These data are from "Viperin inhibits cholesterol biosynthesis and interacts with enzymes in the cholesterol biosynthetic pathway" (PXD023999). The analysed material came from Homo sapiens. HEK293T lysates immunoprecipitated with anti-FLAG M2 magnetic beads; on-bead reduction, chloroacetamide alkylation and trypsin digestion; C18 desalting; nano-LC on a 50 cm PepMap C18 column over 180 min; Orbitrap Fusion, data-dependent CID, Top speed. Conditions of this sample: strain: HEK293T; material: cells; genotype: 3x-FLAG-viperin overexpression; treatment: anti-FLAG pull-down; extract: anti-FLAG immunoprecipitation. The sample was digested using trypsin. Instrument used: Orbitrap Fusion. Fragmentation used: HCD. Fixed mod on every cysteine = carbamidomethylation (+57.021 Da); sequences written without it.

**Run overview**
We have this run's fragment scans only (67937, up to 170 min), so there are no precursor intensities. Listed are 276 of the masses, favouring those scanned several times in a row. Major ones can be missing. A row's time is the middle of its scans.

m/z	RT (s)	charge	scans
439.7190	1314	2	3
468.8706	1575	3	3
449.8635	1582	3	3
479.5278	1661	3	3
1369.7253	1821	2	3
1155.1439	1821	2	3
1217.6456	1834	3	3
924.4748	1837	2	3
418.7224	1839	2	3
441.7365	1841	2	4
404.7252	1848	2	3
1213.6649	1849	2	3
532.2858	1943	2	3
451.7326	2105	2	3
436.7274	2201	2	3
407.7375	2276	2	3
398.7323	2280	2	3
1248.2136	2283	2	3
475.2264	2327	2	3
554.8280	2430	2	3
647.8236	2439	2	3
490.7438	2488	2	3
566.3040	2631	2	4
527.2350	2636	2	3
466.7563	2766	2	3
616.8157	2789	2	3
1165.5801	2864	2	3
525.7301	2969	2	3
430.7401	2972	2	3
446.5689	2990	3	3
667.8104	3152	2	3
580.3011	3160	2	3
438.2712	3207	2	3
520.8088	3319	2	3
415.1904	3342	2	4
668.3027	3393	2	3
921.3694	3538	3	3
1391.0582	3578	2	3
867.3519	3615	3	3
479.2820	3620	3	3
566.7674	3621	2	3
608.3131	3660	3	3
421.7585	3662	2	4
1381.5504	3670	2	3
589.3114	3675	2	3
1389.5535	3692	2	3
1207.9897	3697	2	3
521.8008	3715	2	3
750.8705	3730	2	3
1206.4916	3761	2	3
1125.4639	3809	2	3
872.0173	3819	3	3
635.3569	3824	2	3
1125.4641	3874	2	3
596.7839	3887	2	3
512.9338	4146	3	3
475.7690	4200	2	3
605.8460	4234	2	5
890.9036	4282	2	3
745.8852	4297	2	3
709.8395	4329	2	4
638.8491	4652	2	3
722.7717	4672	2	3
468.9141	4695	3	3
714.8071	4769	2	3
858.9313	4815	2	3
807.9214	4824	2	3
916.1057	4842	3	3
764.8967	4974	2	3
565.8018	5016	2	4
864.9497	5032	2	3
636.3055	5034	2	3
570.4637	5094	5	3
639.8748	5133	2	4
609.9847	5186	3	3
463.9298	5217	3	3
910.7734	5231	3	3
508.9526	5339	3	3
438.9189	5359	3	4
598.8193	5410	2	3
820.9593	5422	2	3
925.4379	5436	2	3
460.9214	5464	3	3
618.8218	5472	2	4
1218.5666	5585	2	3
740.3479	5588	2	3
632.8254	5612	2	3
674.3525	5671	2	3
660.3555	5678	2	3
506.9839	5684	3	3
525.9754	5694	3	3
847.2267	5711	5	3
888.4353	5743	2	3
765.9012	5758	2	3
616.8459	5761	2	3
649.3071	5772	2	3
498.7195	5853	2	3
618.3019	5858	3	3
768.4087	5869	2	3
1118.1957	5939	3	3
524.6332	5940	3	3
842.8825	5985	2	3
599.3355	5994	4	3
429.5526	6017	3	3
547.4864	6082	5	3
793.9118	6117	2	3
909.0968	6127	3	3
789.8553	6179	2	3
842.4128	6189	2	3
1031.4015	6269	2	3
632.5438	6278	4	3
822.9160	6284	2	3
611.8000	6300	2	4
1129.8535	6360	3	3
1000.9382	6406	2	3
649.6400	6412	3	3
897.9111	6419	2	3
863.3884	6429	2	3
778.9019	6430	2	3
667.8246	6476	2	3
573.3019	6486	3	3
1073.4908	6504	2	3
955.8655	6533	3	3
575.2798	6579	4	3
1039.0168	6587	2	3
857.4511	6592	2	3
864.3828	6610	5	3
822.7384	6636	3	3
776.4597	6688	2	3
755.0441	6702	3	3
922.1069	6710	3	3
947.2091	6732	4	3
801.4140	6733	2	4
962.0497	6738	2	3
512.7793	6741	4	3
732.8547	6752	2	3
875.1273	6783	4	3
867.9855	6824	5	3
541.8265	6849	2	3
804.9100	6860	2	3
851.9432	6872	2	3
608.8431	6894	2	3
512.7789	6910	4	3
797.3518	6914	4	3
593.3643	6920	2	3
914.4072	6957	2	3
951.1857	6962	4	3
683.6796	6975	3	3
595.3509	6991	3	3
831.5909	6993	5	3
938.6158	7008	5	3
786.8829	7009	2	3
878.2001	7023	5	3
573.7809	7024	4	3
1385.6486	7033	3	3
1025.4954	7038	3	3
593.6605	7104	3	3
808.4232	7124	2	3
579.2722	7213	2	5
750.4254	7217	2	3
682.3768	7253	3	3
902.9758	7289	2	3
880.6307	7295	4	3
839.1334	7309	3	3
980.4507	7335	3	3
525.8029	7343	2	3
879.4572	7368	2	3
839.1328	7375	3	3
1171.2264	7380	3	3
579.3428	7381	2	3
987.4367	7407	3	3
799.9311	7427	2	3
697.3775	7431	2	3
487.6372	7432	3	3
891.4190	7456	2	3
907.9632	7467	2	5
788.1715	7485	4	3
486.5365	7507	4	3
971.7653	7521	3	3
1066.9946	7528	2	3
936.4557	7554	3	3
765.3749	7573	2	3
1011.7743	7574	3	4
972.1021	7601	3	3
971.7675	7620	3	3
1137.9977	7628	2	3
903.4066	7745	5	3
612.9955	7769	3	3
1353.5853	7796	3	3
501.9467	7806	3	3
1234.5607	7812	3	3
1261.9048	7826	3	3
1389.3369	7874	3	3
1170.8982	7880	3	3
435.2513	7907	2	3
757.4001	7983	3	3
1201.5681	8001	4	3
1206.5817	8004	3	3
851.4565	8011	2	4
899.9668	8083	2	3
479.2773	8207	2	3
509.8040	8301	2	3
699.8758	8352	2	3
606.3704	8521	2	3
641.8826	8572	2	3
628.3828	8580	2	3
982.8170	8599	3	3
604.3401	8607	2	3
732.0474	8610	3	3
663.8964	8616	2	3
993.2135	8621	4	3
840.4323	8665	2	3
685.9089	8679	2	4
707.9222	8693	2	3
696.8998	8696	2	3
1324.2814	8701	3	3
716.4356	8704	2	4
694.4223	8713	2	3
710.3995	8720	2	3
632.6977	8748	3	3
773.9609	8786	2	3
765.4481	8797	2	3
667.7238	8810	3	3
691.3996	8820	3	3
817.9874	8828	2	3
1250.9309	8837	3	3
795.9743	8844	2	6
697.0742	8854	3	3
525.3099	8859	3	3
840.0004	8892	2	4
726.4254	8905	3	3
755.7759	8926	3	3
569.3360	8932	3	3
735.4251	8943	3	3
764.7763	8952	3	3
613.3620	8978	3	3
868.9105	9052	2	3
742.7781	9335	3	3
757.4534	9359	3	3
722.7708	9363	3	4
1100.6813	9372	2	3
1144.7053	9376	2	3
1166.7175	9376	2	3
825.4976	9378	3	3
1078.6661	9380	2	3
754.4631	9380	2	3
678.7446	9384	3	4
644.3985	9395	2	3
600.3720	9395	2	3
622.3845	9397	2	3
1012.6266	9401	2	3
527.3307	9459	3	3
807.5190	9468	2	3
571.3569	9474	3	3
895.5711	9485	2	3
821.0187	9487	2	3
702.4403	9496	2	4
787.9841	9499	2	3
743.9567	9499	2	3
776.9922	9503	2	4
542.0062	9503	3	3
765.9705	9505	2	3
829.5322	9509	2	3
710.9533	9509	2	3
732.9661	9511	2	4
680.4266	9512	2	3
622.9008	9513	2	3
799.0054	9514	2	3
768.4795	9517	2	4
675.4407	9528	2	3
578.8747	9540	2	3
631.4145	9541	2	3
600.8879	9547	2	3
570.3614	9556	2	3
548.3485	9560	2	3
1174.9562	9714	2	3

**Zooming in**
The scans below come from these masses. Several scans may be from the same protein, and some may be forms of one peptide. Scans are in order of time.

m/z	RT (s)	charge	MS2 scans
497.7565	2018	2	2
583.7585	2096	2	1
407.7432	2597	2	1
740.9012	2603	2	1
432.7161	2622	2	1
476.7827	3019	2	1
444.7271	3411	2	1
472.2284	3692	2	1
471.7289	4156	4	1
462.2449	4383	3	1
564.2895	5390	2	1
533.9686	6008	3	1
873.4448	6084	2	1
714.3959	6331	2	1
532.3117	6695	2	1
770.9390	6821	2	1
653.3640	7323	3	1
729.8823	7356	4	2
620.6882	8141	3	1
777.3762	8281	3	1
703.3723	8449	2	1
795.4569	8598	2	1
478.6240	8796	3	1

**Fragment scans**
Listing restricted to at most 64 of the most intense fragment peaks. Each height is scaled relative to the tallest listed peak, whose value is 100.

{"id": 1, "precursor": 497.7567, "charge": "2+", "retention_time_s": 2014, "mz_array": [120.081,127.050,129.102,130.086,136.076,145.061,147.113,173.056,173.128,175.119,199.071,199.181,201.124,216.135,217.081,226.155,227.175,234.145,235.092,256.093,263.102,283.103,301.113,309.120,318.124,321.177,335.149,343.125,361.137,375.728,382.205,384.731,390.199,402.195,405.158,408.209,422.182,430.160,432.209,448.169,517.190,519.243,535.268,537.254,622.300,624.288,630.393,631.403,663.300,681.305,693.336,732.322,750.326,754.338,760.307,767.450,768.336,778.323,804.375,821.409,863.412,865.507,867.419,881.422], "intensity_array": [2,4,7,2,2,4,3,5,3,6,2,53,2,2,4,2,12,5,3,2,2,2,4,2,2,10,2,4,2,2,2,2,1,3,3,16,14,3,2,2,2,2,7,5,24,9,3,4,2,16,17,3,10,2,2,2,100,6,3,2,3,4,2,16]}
Peak assignments: 147.113 [y1], 234.145 [y2], 321.177 [y3], 408.209 [y4], 537.254 [y5], 624.288 [y6], 681.305 [y7], 768.336 [y8], 881.422 [y9], 227.175 [b2], 129.102 [y1-H2O], 130.086 [y1-NH3], 216.135 [y2-H2O], 390.199 [y4-H2O], 519.243 [y5-H2O], 663.300 [y7-H2O], 750.326 [y8-H2O], 863.412 [y9-H2O], 432.209 [y9-H2O(2+)], 199.181 [a2], 127.050 [internal-SG-H2O], 145.061 [internal-SG], 173.128 [internal-LS-CO], 199.071 [internal-SE-H2O], 201.124 [internal-LS], 217.081 [internal-SE], 361.137 [internal-SGSE]
Matches:
  LLSGSESSSK (99%)
Protein: Protein FAM133B (FAM133B, Q5BKY9)

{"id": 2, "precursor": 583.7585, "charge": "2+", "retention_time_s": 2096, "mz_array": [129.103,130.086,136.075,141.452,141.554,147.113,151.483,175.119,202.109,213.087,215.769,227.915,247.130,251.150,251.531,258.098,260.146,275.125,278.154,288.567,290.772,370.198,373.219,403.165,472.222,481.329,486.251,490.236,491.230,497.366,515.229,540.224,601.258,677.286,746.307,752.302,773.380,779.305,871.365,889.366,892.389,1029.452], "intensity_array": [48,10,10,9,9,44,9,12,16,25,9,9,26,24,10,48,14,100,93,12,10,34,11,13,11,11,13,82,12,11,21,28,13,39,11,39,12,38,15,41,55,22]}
Peak assignments: 147.113 [y1], 278.154 [y2], 490.236 [y4], 779.305 [y6], 892.389 [y7], 1029.452 [y8], 515.229 [y8(2+)], 275.125 [b2], 677.286 [b5], 889.366 [b7], 129.103 [y1-H2O], 130.086 [y1-NH3], 260.146 [y2-H2O], 472.222 [y4-H2O], 601.258 [y5-H2O], 370.198 [b3-H2O], 247.130 [a2], 213.087 [internal-PD], 251.150 [internal-HL], 403.165 [internal-LCE], 540.224 [internal-HLCE]
Matches:
  HHLCEPDMK (99%)
Protein: MMS19 nucleotide excision repair protein homolog (MMS19, Q96T76)

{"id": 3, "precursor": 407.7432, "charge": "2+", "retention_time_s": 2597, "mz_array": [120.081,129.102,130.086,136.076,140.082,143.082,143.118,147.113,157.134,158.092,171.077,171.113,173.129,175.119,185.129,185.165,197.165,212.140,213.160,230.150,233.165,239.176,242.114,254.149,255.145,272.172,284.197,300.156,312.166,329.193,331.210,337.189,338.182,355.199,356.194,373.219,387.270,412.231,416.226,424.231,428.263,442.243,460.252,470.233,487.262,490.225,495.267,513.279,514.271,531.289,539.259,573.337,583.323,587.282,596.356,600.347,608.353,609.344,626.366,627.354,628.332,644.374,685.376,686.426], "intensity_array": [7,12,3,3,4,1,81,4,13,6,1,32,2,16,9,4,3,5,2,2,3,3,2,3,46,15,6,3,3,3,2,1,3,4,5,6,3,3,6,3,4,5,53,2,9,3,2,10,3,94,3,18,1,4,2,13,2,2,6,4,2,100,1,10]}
Peak assignments: 175.119 [y1], 272.172 [y2], 373.219 [y3], 460.252 [y4], 531.289 [y5], 644.374 [y6], 171.113 [b2], 284.197 [b3], 158.092 [y1-NH3], 255.145 [y2-NH3], 356.194 [y3-NH3], 442.243 [y4-H2O], 513.279 [y5-H2O], 626.366 [y6-H2O], 143.118 [a2], 157.134 [internal-LA-CO], 185.129 [internal-LA], 185.165 [internal-VL-CO], 213.160 [internal-VL]
Matches:
  AVLASTPR (99%)
Protein: MMS19 nucleotide excision repair protein homolog (MMS19, Q96T76)

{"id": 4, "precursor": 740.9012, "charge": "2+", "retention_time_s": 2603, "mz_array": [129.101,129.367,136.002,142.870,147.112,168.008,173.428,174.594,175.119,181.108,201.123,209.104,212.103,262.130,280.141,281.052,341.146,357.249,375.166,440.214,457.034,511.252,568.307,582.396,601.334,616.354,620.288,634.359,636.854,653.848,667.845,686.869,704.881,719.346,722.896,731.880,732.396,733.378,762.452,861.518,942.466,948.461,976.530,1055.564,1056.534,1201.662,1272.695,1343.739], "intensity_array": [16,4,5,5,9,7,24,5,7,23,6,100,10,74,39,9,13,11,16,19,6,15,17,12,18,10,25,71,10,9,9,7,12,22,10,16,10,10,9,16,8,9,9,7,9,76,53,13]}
Peak assignments: 147.112 [y1], 634.359 [y5], 762.452 [y6], 861.518 [y7], 1201.662 [y10], 601.334 [y10(2+)], 1272.695 [y11], 636.854 [y11(2+)], 1343.739 [y12], 209.104 [b2], 280.141 [b3], 620.288 [b6], 719.346 [b7], 667.845 [b12(2+)], 129.101 [y1-H2O], 262.130 [b3-H2O], 181.108 [a2], 732.396 [prec-NH3(2+)], 212.103 [internal-PN], 341.146 [internal-PQD], 375.166 [internal-PNY], 440.214 [internal-PQDV], 568.307 [internal-PQDVK]
Matches:
  HAAPQDVKPNYLK (99%)
Protein: MMS19 nucleotide excision repair protein homolog (MMS19, Q96T76)

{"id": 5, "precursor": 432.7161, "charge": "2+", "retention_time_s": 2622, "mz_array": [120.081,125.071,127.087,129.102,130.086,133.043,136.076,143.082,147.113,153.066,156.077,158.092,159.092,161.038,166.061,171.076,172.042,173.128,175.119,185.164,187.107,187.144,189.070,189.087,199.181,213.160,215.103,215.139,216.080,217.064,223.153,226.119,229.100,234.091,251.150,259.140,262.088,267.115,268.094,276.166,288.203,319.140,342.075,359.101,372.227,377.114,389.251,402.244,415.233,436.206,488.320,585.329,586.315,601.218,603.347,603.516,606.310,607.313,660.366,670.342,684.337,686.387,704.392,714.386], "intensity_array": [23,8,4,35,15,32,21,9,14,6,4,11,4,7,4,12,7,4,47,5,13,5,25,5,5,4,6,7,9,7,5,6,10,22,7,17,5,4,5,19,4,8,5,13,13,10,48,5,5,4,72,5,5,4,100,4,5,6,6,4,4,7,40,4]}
Peak assignments: 175.119 [y1], 276.166 [y2], 389.251 [y3], 488.320 [y4], 603.347 [y5], 704.392 [y6], 262.088 [b2], 377.114 [b3], 158.092 [y1-NH3], 259.140 [y2-NH3], 372.227 [y3-NH3], 586.315 [y5-NH3], 686.387 [y6-H2O], 359.101 [b3-H2O], 133.043 [a1], 234.091 [a2], 185.164 [internal-VL-CO], 187.107 [internal-DV-CO], 187.144 [internal-LT-CO], 213.160 [internal-VL], 215.103 [internal-DV], 215.139 [internal-LT]
Matches:
  CTDVLTR (99%)
Protein: MMS19 nucleotide excision repair protein homolog (MMS19, Q96T76)

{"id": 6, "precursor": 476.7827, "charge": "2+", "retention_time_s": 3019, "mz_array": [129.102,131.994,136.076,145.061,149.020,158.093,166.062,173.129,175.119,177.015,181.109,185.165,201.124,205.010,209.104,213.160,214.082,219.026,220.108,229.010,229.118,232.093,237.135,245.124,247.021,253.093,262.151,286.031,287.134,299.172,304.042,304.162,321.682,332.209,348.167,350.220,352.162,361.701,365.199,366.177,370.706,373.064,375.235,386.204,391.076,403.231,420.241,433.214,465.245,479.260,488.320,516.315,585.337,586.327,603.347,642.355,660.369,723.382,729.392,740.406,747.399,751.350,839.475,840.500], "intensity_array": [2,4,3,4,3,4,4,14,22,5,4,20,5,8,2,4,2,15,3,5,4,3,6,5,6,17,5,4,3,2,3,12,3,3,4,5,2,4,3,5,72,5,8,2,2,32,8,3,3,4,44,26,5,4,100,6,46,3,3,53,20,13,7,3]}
Peak assignments: 175.119 [y1], 262.151 [y2], 375.235 [y3], 488.320 [y4], 603.347 [y5], 740.406 [y6], 370.706 [y6(2+)], 839.475 [y7], 420.241 [y7(2+)], 213.160 [b2], 350.220 [b3], 465.245 [b4], 158.093 [y1-NH3], 245.124 [y2-NH3], 585.337 [y5-H2O], 723.382 [y6-NH3], 361.701 [y6-H2O(2+)], 332.209 [b3-H2O], 185.165 [a2], 173.129 [internal-IS-CO], 201.124 [internal-IS], 229.118 [internal-DL], 237.135 [internal-VH], 253.093 [internal-HD], 352.162 [internal-VHD], 366.177 [internal-HDL], 479.260 [internal-HDLI]
Matches:
  IVHDLISR (99%)
Protein: MMS19 nucleotide excision repair protein homolog (MMS19, Q96T76)

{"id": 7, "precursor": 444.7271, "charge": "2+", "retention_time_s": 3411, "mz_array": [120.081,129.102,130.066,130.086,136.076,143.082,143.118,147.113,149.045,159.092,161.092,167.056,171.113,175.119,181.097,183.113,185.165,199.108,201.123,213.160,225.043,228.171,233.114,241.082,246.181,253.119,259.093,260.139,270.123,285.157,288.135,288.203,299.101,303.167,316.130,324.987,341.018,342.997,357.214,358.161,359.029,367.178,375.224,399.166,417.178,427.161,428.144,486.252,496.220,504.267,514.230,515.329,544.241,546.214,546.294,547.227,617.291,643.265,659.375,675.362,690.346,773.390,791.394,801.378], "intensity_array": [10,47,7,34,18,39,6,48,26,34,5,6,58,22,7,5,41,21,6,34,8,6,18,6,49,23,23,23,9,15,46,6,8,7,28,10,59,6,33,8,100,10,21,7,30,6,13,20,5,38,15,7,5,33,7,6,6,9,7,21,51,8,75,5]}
Peak assignments: 147.113 [y1], 246.181 [y2], 375.224 [y3], 504.267 [y4], 690.346 [y5], 791.394 [y6], 199.108 [b2], 514.230 [b4], 129.102 [y1-H2O], 130.086 [y1-NH3], 228.171 [y2-H2O], 357.214 [y3-H2O], 486.252 [y4-H2O], 773.390 [y6-H2O], 181.097 [b2-H2O], 367.178 [b3-H2O], 496.220 [b4-H2O], 171.113 [a2], 358.161 [internal-EEV], 399.166 [internal-TWE-H2O], 417.178 [internal-TWE], 544.241 [internal-WEEV], 159.092 [immonium W]
Matches:
  PTWEEVK (99%)
Protein: Protein FAM133B (FAM133B, Q5BKY9) (or a close relative)

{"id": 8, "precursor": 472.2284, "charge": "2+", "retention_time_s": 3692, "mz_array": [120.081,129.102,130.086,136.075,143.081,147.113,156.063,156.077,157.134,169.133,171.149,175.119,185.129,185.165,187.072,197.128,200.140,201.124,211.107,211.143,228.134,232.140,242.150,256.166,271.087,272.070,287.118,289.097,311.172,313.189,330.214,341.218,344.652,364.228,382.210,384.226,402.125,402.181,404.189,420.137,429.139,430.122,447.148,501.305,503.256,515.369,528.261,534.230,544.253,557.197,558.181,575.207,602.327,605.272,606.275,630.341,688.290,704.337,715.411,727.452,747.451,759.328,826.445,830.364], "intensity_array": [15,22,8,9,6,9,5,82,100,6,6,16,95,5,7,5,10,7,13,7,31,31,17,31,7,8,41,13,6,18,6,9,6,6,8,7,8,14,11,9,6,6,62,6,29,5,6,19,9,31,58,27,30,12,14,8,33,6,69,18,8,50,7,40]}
Peak assignments: 156.077 [y1], 287.118 [y2], 447.148 [y3], 575.207 [y4], 688.290 [y5], 344.652 [y5(2+)], 759.328 [y6], 830.364 [y7], 185.129 [b2], 256.166 [b3], 429.139 [y3-H2O], 557.197 [y4-H2O], 558.181 [y4-NH3], 157.134 [a2], 143.081 [internal-AA], 242.150 [internal-LQ], 289.097 [internal-QC], 313.189 [internal-ALQ], 384.226 [internal-AALQ], 402.181 [internal-LQC], 420.137 [internal-QCM]
Matches:
  IAALQCMH (99%)
Protein: MMS19 nucleotide excision repair protein homolog (MMS19, Q96T76)

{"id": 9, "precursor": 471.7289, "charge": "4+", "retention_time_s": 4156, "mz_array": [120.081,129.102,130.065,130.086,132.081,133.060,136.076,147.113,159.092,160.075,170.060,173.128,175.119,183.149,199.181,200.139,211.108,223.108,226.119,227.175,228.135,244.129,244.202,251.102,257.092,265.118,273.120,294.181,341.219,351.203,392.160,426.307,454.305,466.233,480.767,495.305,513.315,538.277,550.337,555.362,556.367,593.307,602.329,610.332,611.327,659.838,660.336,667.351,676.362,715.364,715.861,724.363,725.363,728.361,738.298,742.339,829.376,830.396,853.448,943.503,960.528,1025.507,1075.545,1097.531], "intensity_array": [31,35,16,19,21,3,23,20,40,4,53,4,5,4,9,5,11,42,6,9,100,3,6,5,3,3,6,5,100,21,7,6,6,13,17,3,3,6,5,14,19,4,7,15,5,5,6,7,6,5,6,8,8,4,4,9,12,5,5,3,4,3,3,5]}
Peak assignments: 147.113 [y1], 294.181 [y2], 351.203 [y3], 466.233 [y4], 676.362 [y6], 960.528 [y8], 480.767 [y8(2+)], 1075.545 [y9], 538.277 [y9(2+)], 602.329 [y10(2+)], 659.838 [y11(2+)], 724.363 [y12(2+)], 129.102 [y1-H2O], 130.086 [y1-NH3], 943.503 [y8-NH3], 715.364 [y12-H2O(2+)], 495.305 [internal-QRPL], 120.081 [immonium F], 136.076 [immonium Y], 159.092 [immonium W], 660.336 [y11(2+)+i], 715.861 [y12-H2O(2+)+i]
Matches:
  WSYEDKDQRPLN(deam)GFK (99%)
Protein: MMS19 nucleotide excision repair protein homolog (MMS19, Q96T76)

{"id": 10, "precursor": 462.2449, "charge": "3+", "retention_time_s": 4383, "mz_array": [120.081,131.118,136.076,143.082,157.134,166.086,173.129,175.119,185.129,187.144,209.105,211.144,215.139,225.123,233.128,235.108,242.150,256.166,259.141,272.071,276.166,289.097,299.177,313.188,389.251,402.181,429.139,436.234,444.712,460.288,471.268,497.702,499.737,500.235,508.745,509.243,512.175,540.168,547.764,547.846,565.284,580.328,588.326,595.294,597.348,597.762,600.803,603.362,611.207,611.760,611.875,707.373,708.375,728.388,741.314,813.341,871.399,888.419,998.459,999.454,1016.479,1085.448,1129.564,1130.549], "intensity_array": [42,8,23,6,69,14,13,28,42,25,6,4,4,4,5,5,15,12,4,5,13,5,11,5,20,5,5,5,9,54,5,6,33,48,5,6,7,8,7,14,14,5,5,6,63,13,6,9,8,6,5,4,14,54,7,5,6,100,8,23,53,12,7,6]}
Compared with scan 8, this peptide measures about 441.27 Da heavier. Recurring here: scan 8's b2 and b3. Moved by the same mass: scan 8's y1 to 597.348 (y5 here), y2 to 728.388 (y6 here), y3 to 888.419 (y7 here), y4 to 1016.479 (y8 here), y5 to 1129.564 (y9 here).
Peak assignments: 175.119 [y1], 276.166 [y2], 389.251 [y3], 460.288 [y4], 597.348 [y5], 299.177 [y5(2+)], 728.388 [y6], 888.419 [y7], 444.712 [y7(2+)], 1016.479 [y8], 508.745 [y8(2+)], 1129.564 [y9], 565.284 [y9(2+)], 600.803 [y10(2+)], 185.129 [b2], 256.166 [b3], 259.141 [y2-NH3], 871.399 [y7-NH3], 998.459 [y8-H2O], 999.454 [y8-NH3], 499.737 [y8-H2O(2+)], 157.134 [a2], 143.082 [internal-AA], 187.144 [internal-LT-CO], 209.105 [internal-HA], 215.139 [internal-LT], 242.150 [internal-LQ], 289.097 [internal-QC], 313.188 [internal-ALQ], 402.181 [internal-LQC], 429.139 [internal-CMH], 509.243 [y8(2+)+i]
Matches:
  IAALQCMHALTR (99%)
Protein: MMS19 nucleotide excision repair protein homolog (MMS19, Q96T76)

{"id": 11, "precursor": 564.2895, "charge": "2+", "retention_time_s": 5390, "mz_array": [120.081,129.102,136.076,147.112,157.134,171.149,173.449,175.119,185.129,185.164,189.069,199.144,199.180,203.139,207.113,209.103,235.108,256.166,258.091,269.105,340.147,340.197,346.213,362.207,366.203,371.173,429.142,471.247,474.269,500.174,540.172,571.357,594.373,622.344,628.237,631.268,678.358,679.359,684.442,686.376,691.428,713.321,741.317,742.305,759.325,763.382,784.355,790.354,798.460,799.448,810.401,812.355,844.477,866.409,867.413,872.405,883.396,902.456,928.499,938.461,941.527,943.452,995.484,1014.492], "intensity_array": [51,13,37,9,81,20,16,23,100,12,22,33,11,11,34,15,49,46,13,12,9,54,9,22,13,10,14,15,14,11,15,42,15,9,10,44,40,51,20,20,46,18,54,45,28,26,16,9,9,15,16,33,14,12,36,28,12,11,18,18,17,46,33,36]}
Compared with scan 8, the neutral mass is about 184.12 Da heavier. The peaks in common include that scan's b2 and b3. Shifted by that mass: that scan's y1 to 340.197 (y3 here), y2 to 471.247 (y4 here), y3 to 631.268 (y5 here), y4 to 759.325 (y6 here), y5 to 872.405 (y7 here).
Peak assignments: 203.139 [y2], 340.197 [y3], 471.247 [y4], 631.268 [y5], 759.325 [y6], 872.405 [y7], 943.452 [y8], 1014.492 [y9], 185.129 [b2], 256.166 [b3], 742.305 [y6-NH3], 157.134 [a2], 500.174 [internal-CMHA]
Matches:
  IAALQCMHAL (99%)
Protein: MMS19 nucleotide excision repair protein homolog (MMS19, Q96T76)

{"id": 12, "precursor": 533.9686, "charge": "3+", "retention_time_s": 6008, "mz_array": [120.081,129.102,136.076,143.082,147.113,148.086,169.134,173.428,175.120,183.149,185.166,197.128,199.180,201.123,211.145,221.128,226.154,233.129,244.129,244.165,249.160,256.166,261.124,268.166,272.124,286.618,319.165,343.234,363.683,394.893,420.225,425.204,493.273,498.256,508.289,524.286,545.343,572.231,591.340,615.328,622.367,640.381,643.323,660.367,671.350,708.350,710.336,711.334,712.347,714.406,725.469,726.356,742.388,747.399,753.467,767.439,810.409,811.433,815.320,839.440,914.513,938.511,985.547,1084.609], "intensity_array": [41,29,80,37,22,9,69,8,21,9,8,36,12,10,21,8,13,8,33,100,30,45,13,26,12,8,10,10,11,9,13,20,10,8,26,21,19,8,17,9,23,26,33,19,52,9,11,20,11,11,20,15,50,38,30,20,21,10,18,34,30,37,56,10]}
Peak assignments: 147.113 [y1], 244.165 [y2], 343.234 [y3], 767.439 [y7], 914.513 [y8], 985.547 [y9], 493.273 [y9(2+)], 1084.609 [y10], 591.340 [y11(2+)], 143.082 [b2], 256.166 [b3], 129.102 [y1-H2O], 226.154 [y2-H2O], 268.166 [internal-PVA], 120.081 [immonium F], 136.076 [immonium Y]
Matches:
  AALYPVAFSSHLVPK (99%)
Protein: MMS19 nucleotide excision repair protein homolog (MMS19, Q96T76)

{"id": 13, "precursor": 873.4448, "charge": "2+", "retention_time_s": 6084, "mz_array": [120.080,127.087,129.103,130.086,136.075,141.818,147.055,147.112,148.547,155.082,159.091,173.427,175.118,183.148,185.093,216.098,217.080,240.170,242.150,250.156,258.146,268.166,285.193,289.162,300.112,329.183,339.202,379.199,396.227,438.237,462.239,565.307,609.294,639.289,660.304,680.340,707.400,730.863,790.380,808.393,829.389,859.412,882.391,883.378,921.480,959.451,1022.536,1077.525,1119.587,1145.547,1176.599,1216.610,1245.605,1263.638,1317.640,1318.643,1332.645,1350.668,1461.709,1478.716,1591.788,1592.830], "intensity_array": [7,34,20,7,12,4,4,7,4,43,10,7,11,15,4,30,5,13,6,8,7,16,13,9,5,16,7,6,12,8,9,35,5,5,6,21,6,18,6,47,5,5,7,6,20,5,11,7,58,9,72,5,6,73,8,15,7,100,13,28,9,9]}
Peak assignments: 175.118 [y1], 289.162 [y2], 565.307 [y4], 680.340 [y5], 808.393 [y6], 921.480 [y7], 1022.536 [y8], 1119.587 [y9], 1176.599 [y10], 1263.638 [y11], 1350.668 [y12], 1478.716 [y13], 1591.788 [y14], 155.082 [b2], 268.166 [b3], 396.227 [b4], 790.380 [y6-H2O], 1245.605 [y11-H2O], 1332.645 [y12-H2O], 1461.709 [y13-NH3], 730.863 [y13-H2O(2+)], 250.156 [b3-H2O], 379.199 [b4-NH3], 609.294 [b7-H2O], 127.087 [a2], 240.170 [a3], 216.098 [internal-QS], 242.150 [internal-IQ], 329.183 [internal-IQS], 339.202 [internal-PIQ], 136.075 [immonium Y]
Matches:
  GPIQSSGPTIQDYLNR (99%)
Protein: Protein FAM133B (FAM133B, Q5BKY9)

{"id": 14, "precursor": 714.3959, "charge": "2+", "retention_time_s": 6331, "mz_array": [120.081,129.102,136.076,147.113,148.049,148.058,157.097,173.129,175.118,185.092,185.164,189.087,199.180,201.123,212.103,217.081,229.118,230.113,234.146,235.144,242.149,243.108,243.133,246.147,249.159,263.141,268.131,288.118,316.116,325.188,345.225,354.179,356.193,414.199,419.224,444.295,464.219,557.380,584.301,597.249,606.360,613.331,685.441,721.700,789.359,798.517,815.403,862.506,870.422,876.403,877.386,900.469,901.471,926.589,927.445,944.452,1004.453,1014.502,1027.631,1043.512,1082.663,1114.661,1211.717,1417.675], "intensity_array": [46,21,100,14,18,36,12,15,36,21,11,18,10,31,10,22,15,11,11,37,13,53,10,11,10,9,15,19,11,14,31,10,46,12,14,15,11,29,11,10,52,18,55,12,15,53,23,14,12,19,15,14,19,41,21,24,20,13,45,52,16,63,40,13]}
Peak assignments: 175.118 [y1], 345.225 [y3], 444.295 [y4], 557.380 [y5], 685.441 [y6], 798.517 [y7], 926.589 [y8], 1027.631 [y9], 1114.661 [y10], 1211.717 [y11], 606.360 [y11(2+)], 217.081 [b2], 189.087 [a2], 414.199 [internal-PSTQ]
Matches:
  TDPSTQLQLVGIR (99%)
Protein: MMS19 nucleotide excision repair protein homolog (MMS19, Q96T76)

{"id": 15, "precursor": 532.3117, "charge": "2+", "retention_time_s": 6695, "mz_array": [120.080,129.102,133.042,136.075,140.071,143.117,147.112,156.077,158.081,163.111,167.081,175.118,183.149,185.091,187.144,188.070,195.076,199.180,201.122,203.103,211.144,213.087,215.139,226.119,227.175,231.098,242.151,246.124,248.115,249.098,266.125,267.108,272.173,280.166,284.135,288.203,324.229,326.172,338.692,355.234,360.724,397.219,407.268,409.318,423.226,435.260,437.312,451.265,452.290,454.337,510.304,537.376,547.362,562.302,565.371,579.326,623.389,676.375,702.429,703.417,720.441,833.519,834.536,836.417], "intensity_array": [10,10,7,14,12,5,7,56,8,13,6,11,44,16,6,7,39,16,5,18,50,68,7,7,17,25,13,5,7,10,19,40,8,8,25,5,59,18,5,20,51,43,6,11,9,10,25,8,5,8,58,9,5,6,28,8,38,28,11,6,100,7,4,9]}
Peak assignments: 156.077 [y1], 284.135 [y2], 397.219 [y3], 510.304 [y4], 623.389 [y5], 720.441 [y6], 360.724 [y6(2+)], 833.519 [y7], 231.098 [b2], 266.125 [y2-H2O], 267.108 [y2-NH3], 703.417 [y6-NH3], 213.087 [b2-H2O], 326.172 [b3-H2O], 423.226 [b4-H2O], 203.103 [a2], 183.149 [internal-LP-CO], 187.144 [internal-TL-CO], 199.180 [internal-LL-CO], 211.144 [internal-LP], 215.139 [internal-TL], 227.175 [internal-LL], 242.151 [internal-LQ], 324.229 [internal-LPL], 355.234 [internal-LLQ], 437.312 [internal-LPLL], 565.371 [internal-PLLLQ]
Matches:
  ETLPLLLQH (99%)
Protein: MMS19 nucleotide excision repair protein homolog (MMS19, Q96T76)

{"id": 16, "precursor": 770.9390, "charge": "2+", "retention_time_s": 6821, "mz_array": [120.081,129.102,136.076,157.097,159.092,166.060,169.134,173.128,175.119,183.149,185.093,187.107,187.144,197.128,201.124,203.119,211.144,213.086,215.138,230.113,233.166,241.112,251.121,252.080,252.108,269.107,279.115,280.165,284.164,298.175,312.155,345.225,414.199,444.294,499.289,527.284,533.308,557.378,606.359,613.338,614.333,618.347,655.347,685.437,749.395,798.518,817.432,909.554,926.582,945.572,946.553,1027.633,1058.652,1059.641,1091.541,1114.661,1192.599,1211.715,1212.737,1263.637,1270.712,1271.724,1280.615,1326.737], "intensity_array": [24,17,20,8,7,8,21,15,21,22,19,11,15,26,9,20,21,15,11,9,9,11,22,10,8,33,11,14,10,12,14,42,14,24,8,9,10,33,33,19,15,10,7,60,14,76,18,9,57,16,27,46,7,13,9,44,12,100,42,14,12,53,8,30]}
Relative to scan 14, this peptide measures about 113.09 Da heavier. Shared peaks include that scan's y5, y6, y7, y8, y9, y10, y11 and y11(2+).
Peak assignments: 175.119 [y1], 345.225 [y3], 444.294 [y4], 557.378 [y5], 685.437 [y6], 798.518 [y7], 926.582 [y8], 1027.633 [y9], 1114.661 [y10], 1211.715 [y11], 606.359 [y11(2+)], 1326.737 [y12], 215.138 [b2], 909.554 [y8-NH3], 197.128 [b2-H2O], 312.155 [b3-H2O], 187.144 [a2], 129.102 [internal-VG-CO], 157.097 [internal-VG], 185.093 [internal-PS], 213.086 [internal-DP], 230.113 [internal-TQ], 414.199 [internal-PSTQ], 527.284 [internal-PSTQL], 655.347 [internal-PSTQLQ]
Matches:
  LTDPSTQLQLVGIR (99%)
Protein: MMS19 nucleotide excision repair protein homolog (MMS19, Q96T76)

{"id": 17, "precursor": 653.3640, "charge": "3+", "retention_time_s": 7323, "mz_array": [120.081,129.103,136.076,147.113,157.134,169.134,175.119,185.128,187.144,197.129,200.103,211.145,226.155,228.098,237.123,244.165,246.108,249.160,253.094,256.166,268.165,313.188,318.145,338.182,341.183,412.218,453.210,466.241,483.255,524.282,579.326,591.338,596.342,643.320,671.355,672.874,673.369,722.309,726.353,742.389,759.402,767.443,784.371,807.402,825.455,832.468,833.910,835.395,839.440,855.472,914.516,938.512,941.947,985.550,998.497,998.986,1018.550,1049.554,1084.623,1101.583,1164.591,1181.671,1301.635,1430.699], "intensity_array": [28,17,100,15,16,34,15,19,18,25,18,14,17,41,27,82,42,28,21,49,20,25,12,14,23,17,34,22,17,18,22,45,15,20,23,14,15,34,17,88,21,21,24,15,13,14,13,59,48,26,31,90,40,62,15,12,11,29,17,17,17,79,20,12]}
Compared with scan 12, this peptide measures about 358.19 Da heavier. The peaks in common include scan 12's y1, y2, y7, y8, y9, y10 and y11(2+).
Peak assignments: 147.113 [y1], 244.165 [y2], 767.443 [y7], 914.516 [y8], 985.550 [y9], 1084.623 [y10], 1181.671 [y11], 591.338 [y11(2+)], 672.874 [y12(2+)], 246.108 [b3], 129.103 [y1-H2O], 226.155 [y2-H2O], 228.098 [b3-H2O], 341.183 [b4-H2O], 412.218 [b5-H2O], 483.255 [b6-H2O], 596.342 [b7-H2O], 759.402 [b8-H2O], 256.166 [internal-LAA], 268.165 [internal-PVA], 338.182 [internal-SHL], 120.081 [immonium F], 136.076 [immonium Y]
Matches:
  SGTLAALYPVAFSSHLVPK (99%)
Protein: MMS19 nucleotide excision repair protein homolog (MMS19, Q96T76)

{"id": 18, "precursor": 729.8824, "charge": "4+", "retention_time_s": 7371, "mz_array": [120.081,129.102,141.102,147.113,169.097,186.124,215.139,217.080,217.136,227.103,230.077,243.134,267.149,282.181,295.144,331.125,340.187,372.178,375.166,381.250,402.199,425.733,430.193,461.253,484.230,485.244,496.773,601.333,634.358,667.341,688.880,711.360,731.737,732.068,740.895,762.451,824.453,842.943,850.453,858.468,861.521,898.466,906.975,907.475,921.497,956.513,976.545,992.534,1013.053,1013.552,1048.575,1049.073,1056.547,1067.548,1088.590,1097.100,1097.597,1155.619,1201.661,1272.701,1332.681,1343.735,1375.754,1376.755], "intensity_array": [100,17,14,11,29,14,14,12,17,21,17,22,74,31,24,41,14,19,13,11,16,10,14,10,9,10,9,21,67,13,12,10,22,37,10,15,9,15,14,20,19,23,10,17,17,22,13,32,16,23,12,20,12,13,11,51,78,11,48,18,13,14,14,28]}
Compared with scan 4, this peptide measures about 1435.71 Da heavier. The peaks in common include that scan's y1, y5, y6, y7, y10, y10(2+), y11 and y12.
Peak assignments: 147.113 [y1], 634.358 [y5], 762.451 [y6], 861.521 [y7], 976.545 [y8], 1201.661 [y10], 601.333 [y10(2+)], 1272.701 [y11], 1343.735 [y12], 740.895 [y13(2+)], 842.943 [y15(2+)], 906.975 [y16(2+)], 956.513 [y17(2+)], 1013.053 [y18(2+)], 1048.575 [y19(2+)], 1097.100 [y20(2+)], 731.737 [y20(3+)], 295.144 [b2], 129.102 [y1-H2O], 898.466 [y16-NH3(2+)], 1088.590 [y20-NH3(2+)], 267.149 [a2], 141.102 [internal-PA-CO], 169.097 [internal-PA], 230.077 [internal-DN], 282.181 [internal-PAL], 331.125 [internal-TDN], 375.166 [internal-PNY], 381.250 [internal-VPAL], 430.193 [internal-TDNV], 120.081 [immonium F], 732.068 [y20(3+)+i], 907.475 [y16(2+)+i], 1013.552 [y18(2+)+i], 1049.073 [y19(2+)+i], 1097.597 [y20(2+)+i]
Matches:
  FFTDNVPALVQGFHAAPQDVKPNYLK (99%)
Protein: MMS19 nucleotide excision repair protein homolog (MMS19, Q96T76)

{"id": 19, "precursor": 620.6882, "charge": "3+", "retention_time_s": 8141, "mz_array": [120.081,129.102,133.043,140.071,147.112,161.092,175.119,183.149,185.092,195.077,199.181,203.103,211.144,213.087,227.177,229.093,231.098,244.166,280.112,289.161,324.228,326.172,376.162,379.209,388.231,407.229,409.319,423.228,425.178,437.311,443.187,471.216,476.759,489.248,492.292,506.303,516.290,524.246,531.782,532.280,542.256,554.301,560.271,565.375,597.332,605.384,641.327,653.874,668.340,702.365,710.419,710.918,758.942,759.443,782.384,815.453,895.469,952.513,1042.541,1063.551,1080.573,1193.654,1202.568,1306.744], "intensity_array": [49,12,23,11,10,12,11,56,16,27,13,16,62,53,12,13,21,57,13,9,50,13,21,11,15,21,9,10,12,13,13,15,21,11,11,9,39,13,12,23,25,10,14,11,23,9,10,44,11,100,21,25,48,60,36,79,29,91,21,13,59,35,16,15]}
Against scan 15, this peptide measures about 796.43 Da heavier. The peaks in common include that scan's b2. Shifted by that mass, divided by the ion's charge: scan 15's y1 to 952.513 (y7 here), y2 to 1080.573 (y8 here), y3 to 1193.654 (y9 here), y4 to 1306.744 (y10 here), y6(2+) to 758.942 (y12(2+) here).
Peak assignments: 175.119 [y1], 289.161 [y2], 388.231 [y3], 516.290 [y4], 702.365 [y5], 815.453 [y6], 952.513 [y7], 476.759 [y7(2+)], 1080.573 [y8], 1193.654 [y9], 597.332 [y9(2+)], 1306.744 [y10], 653.874 [y10(2+)], 710.419 [y11(2+)], 758.942 [y12(2+)], 231.098 [b2], 1063.551 [y8-NH3], 532.280 [y8-NH3(2+)], 213.087 [b2-H2O], 326.172 [b3-H2O], 423.228 [b4-H2O], 203.103 [a2], 183.149 [internal-LP-CO], 199.181 [internal-LL-CO], 211.144 [internal-LP], 227.177 [internal-LL], 324.228 [internal-LPL], 379.209 [internal-LQH], 437.311 [internal-LPLL], 492.292 [internal-LLQH], 565.375 [internal-PLLLQ], 710.918 [y11(2+)+i], 759.443 [y12(2+)+i]
Matches:
  ETLPLLLQHLWQVNR (99%)
Protein: MMS19 nucleotide excision repair protein homolog (MMS19, Q96T76)

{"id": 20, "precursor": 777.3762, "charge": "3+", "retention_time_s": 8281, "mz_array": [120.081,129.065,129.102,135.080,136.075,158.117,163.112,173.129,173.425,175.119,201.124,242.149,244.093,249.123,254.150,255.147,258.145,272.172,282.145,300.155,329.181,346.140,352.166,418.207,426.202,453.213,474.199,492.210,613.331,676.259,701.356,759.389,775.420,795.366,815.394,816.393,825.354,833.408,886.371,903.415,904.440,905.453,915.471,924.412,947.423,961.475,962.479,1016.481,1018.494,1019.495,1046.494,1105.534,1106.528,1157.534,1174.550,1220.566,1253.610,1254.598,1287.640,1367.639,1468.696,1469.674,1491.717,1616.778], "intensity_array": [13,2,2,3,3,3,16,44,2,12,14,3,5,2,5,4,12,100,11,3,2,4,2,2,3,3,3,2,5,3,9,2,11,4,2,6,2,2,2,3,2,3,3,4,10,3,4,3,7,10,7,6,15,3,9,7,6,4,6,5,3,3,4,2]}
Peak assignments: 175.119 [y1], 272.172 [y2], 701.356 [y6], 816.393 [y7], 947.423 [y8], 1046.494 [y9], 1174.550 [y10], 1287.640 [y11], 1491.717 [y13], 201.124 [b2], 258.145 [b3], 329.181 [b4], 255.147 [y2-NH3], 1157.534 [y10-NH3], 426.202 [b5-H2O], 173.129 [a2], 129.065 [internal-GA], 242.149 [internal-IQ], 244.093 [internal-GAD], 249.123 [internal-FT], 346.140 [internal-VMD], 352.166 [internal-FGF], 453.213 [internal-FTFG], 474.199 [internal-QVMD], 120.081 [immonium F]
Matches:
  SLGADFTFGFIQVMDGEKDPR (99%)
Protein: MMS19 nucleotide excision repair protein homolog (MMS19, Q96T76)

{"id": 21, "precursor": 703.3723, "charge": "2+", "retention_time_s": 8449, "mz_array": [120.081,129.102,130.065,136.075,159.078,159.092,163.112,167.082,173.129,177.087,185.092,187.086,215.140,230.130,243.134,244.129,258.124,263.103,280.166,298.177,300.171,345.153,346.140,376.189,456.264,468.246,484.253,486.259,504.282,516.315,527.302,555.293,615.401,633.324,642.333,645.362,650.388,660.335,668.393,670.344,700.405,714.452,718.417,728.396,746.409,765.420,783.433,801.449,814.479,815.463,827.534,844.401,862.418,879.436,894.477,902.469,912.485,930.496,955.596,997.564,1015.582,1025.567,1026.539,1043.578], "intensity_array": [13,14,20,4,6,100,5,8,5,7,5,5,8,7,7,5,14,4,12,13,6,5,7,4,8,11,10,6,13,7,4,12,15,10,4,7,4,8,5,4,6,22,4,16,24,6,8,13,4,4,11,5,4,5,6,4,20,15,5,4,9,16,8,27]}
Peak assignments: 177.087 [y2], 660.335 [y6], 243.134 [b2], 486.259 [b4], 633.324 [b5], 746.409 [b6], 930.496 [b8], 1043.578 [b9], 159.078 [y2-H2O], 345.153 [y3-H2O], 902.469 [y8-H2O], 468.246 [b4-H2O], 728.396 [b6-H2O], 912.485 [b8-H2O], 1025.567 [b9-H2O], 215.140 [a2], 718.417 [a6], 1015.582 [a9], 167.082 [internal-PS-H2O], 185.092 [internal-PS], 230.130 [internal-WA-CO], 244.129 [internal-KD], 258.124 [internal-WA], 263.103 [internal-DF], 280.166 [internal-LPS-H2O], 298.177 [internal-LPS], 300.171 [internal-LW], 376.189 [internal-DFL], 484.253 [internal-PSLW], 504.282 [internal-LKDF], 555.293 [internal-PSLWA], 120.081 [immonium F], 159.092 [immonium W]
Matches:
  ELKDFLPSLWAS (99%)
Protein: MMS19 nucleotide excision repair protein homolog (MMS19, Q96T76)

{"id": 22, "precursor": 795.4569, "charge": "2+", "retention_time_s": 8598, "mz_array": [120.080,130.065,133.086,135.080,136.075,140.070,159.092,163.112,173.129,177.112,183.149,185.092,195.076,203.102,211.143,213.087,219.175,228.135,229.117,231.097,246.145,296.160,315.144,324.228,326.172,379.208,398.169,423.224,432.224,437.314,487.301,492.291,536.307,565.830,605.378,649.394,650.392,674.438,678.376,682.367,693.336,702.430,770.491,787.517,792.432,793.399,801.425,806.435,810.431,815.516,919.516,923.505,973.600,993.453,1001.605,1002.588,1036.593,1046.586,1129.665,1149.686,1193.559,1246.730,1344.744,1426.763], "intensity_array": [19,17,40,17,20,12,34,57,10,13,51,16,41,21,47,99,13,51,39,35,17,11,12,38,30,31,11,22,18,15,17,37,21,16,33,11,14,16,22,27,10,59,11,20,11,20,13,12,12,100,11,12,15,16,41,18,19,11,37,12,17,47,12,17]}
Against scan 19, this peptide measures about 270.14 Da lighter. The peaks in common include scan 19's b2. Moved by the same mass: scan 19's y4 to 246.145 (y2 here), y5 to 432.224 (y3 here), y7 to 682.367 (y5 here), y8 to 810.431 (y6 here), y9 to 923.505 (y7 here).
Peak assignments: 246.145 [y2], 432.224 [y3], 682.367 [y5], 810.431 [y6], 923.505 [y7], 1036.593 [y8], 1149.686 [y9], 1246.730 [y10], 231.097 [b2], 228.135 [y2-H2O], 229.117 [y2-NH3], 793.399 [y6-NH3], 213.087 [b2-H2O], 326.172 [b3-H2O], 423.224 [b4-H2O], 536.307 [b5-H2O], 649.394 [b6-H2O], 203.102 [a2], 324.228 [internal-LPL], 379.208 [internal-LQH], 437.314 [internal-LPLL], 492.291 [internal-LLQH], 702.430 [internal-PLLLQH], 159.092 [immonium W]
Matches:
  ETLPLLLQHLWQV (99%)
Protein: MMS19 nucleotide excision repair protein homolog (MMS19, Q96T76)

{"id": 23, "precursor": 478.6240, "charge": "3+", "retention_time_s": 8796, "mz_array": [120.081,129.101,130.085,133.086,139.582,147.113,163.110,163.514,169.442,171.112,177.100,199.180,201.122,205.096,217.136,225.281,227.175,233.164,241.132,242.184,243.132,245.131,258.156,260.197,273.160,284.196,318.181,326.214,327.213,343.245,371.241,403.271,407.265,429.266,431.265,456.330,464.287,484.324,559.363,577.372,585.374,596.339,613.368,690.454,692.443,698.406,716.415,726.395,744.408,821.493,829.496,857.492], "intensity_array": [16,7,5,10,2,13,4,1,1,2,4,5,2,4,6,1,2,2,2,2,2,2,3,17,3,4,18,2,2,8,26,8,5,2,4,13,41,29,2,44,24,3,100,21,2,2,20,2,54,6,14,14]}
Peak assignments: 147.113 [y1], 260.197 [y2], 407.265 [y3], 464.287 [y4], 577.372 [y5], 690.454 [y6], 821.493 [y7], 258.156 [b2], 371.241 [b3], 484.324 [b4], 613.368 [b5], 744.408 [b6], 857.492 [b7], 129.101 [y1-H2O], 130.085 [y1-NH3], 241.132 [b2-NH3], 596.339 [b5-NH3], 726.395 [b6-H2O], 343.245 [a3], 456.330 [a4], 585.374 [a5], 716.415 [a6], 829.496 [a7], 171.112 [internal-LG], 177.100 [internal-GF-CO], 199.180 [internal-IL-CO], 205.096 [internal-GF], 217.136 [internal-ML-CO], 227.175 [internal-IL], 243.132 [internal-LE], 245.131 [internal-ML], 284.196 [internal-LLG], 318.181 [internal-LGF], 431.265 [internal-LLGF], 120.081 [immonium F]
Matches:
  RTILEMLLGFLK (99%)
Protein: MMS19 nucleotide excision repair protein homolog (MMS19, Q96T76)

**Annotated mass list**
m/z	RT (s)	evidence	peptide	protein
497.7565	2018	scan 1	LLSGSESSSK	FAM133B
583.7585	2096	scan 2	HHLCEPDMK	MMS19
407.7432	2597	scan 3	AVLASTPR	MMS19
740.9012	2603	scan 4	HAAPQDVKPNYLK	MMS19
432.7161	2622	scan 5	CTDVLTR	MMS19
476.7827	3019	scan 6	IVHDLISR	MMS19
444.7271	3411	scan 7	PTWEEVK	FAM133B (or a close relative)
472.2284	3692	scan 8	IAALQCMH	MMS19
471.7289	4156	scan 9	WSYEDKDQRPLN(deam)GFK	MMS19
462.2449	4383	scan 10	IAALQCMHALTR	MMS19
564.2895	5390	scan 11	IAALQCMHAL	MMS19
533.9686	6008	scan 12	AALYPVAFSSHLVPK	MMS19
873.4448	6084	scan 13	GPIQSSGPTIQDYLNR	FAM133B
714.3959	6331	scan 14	TDPSTQLQLVGIR	MMS19
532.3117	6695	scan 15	ETLPLLLQH	MMS19
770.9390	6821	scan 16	LTDPSTQLQLVGIR	MMS19
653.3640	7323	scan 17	SGTLAALYPVAFSSHLVPK	MMS19
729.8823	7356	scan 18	FFTDNVPALVQGFHAAPQDVKPNYLK	MMS19
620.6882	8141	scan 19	ETLPLLLQHLWQVNR	MMS19
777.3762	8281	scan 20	SLGADFTFGFIQVMDGEKDPR	MMS19
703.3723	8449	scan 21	ELKDFLPSLWAS	MMS19
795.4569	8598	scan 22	ETLPLLLQHLWQV	MMS19
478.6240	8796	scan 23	RTILEMLLGFLK	MMS19

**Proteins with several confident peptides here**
- Scans 1, 7 and 13: 3 peptides of Protein FAM133B (FAM133B, Q5BKY9). These scans cover residues 21-36, 39-45 and 80-89 of its 247 residues. 1 of the peptides could also come from a close relative.
- Scans 2, 3, 4, 5, 6, 8, 9, 10, 11, 12, 14, 15, 16, 17, 18, 19, 20, 21, 22 and 23: 20 peptides of MMS19 nucleotide excision repair protein homolog (MMS19, Q96T76). These scans cover residues 168-188, 196-203, 247-254, 293-304, 358-366, 411-422, 427-441, 452-465, 510-528, 571-585, 848-854, 868-893 and 972-983 of its 1030 residues.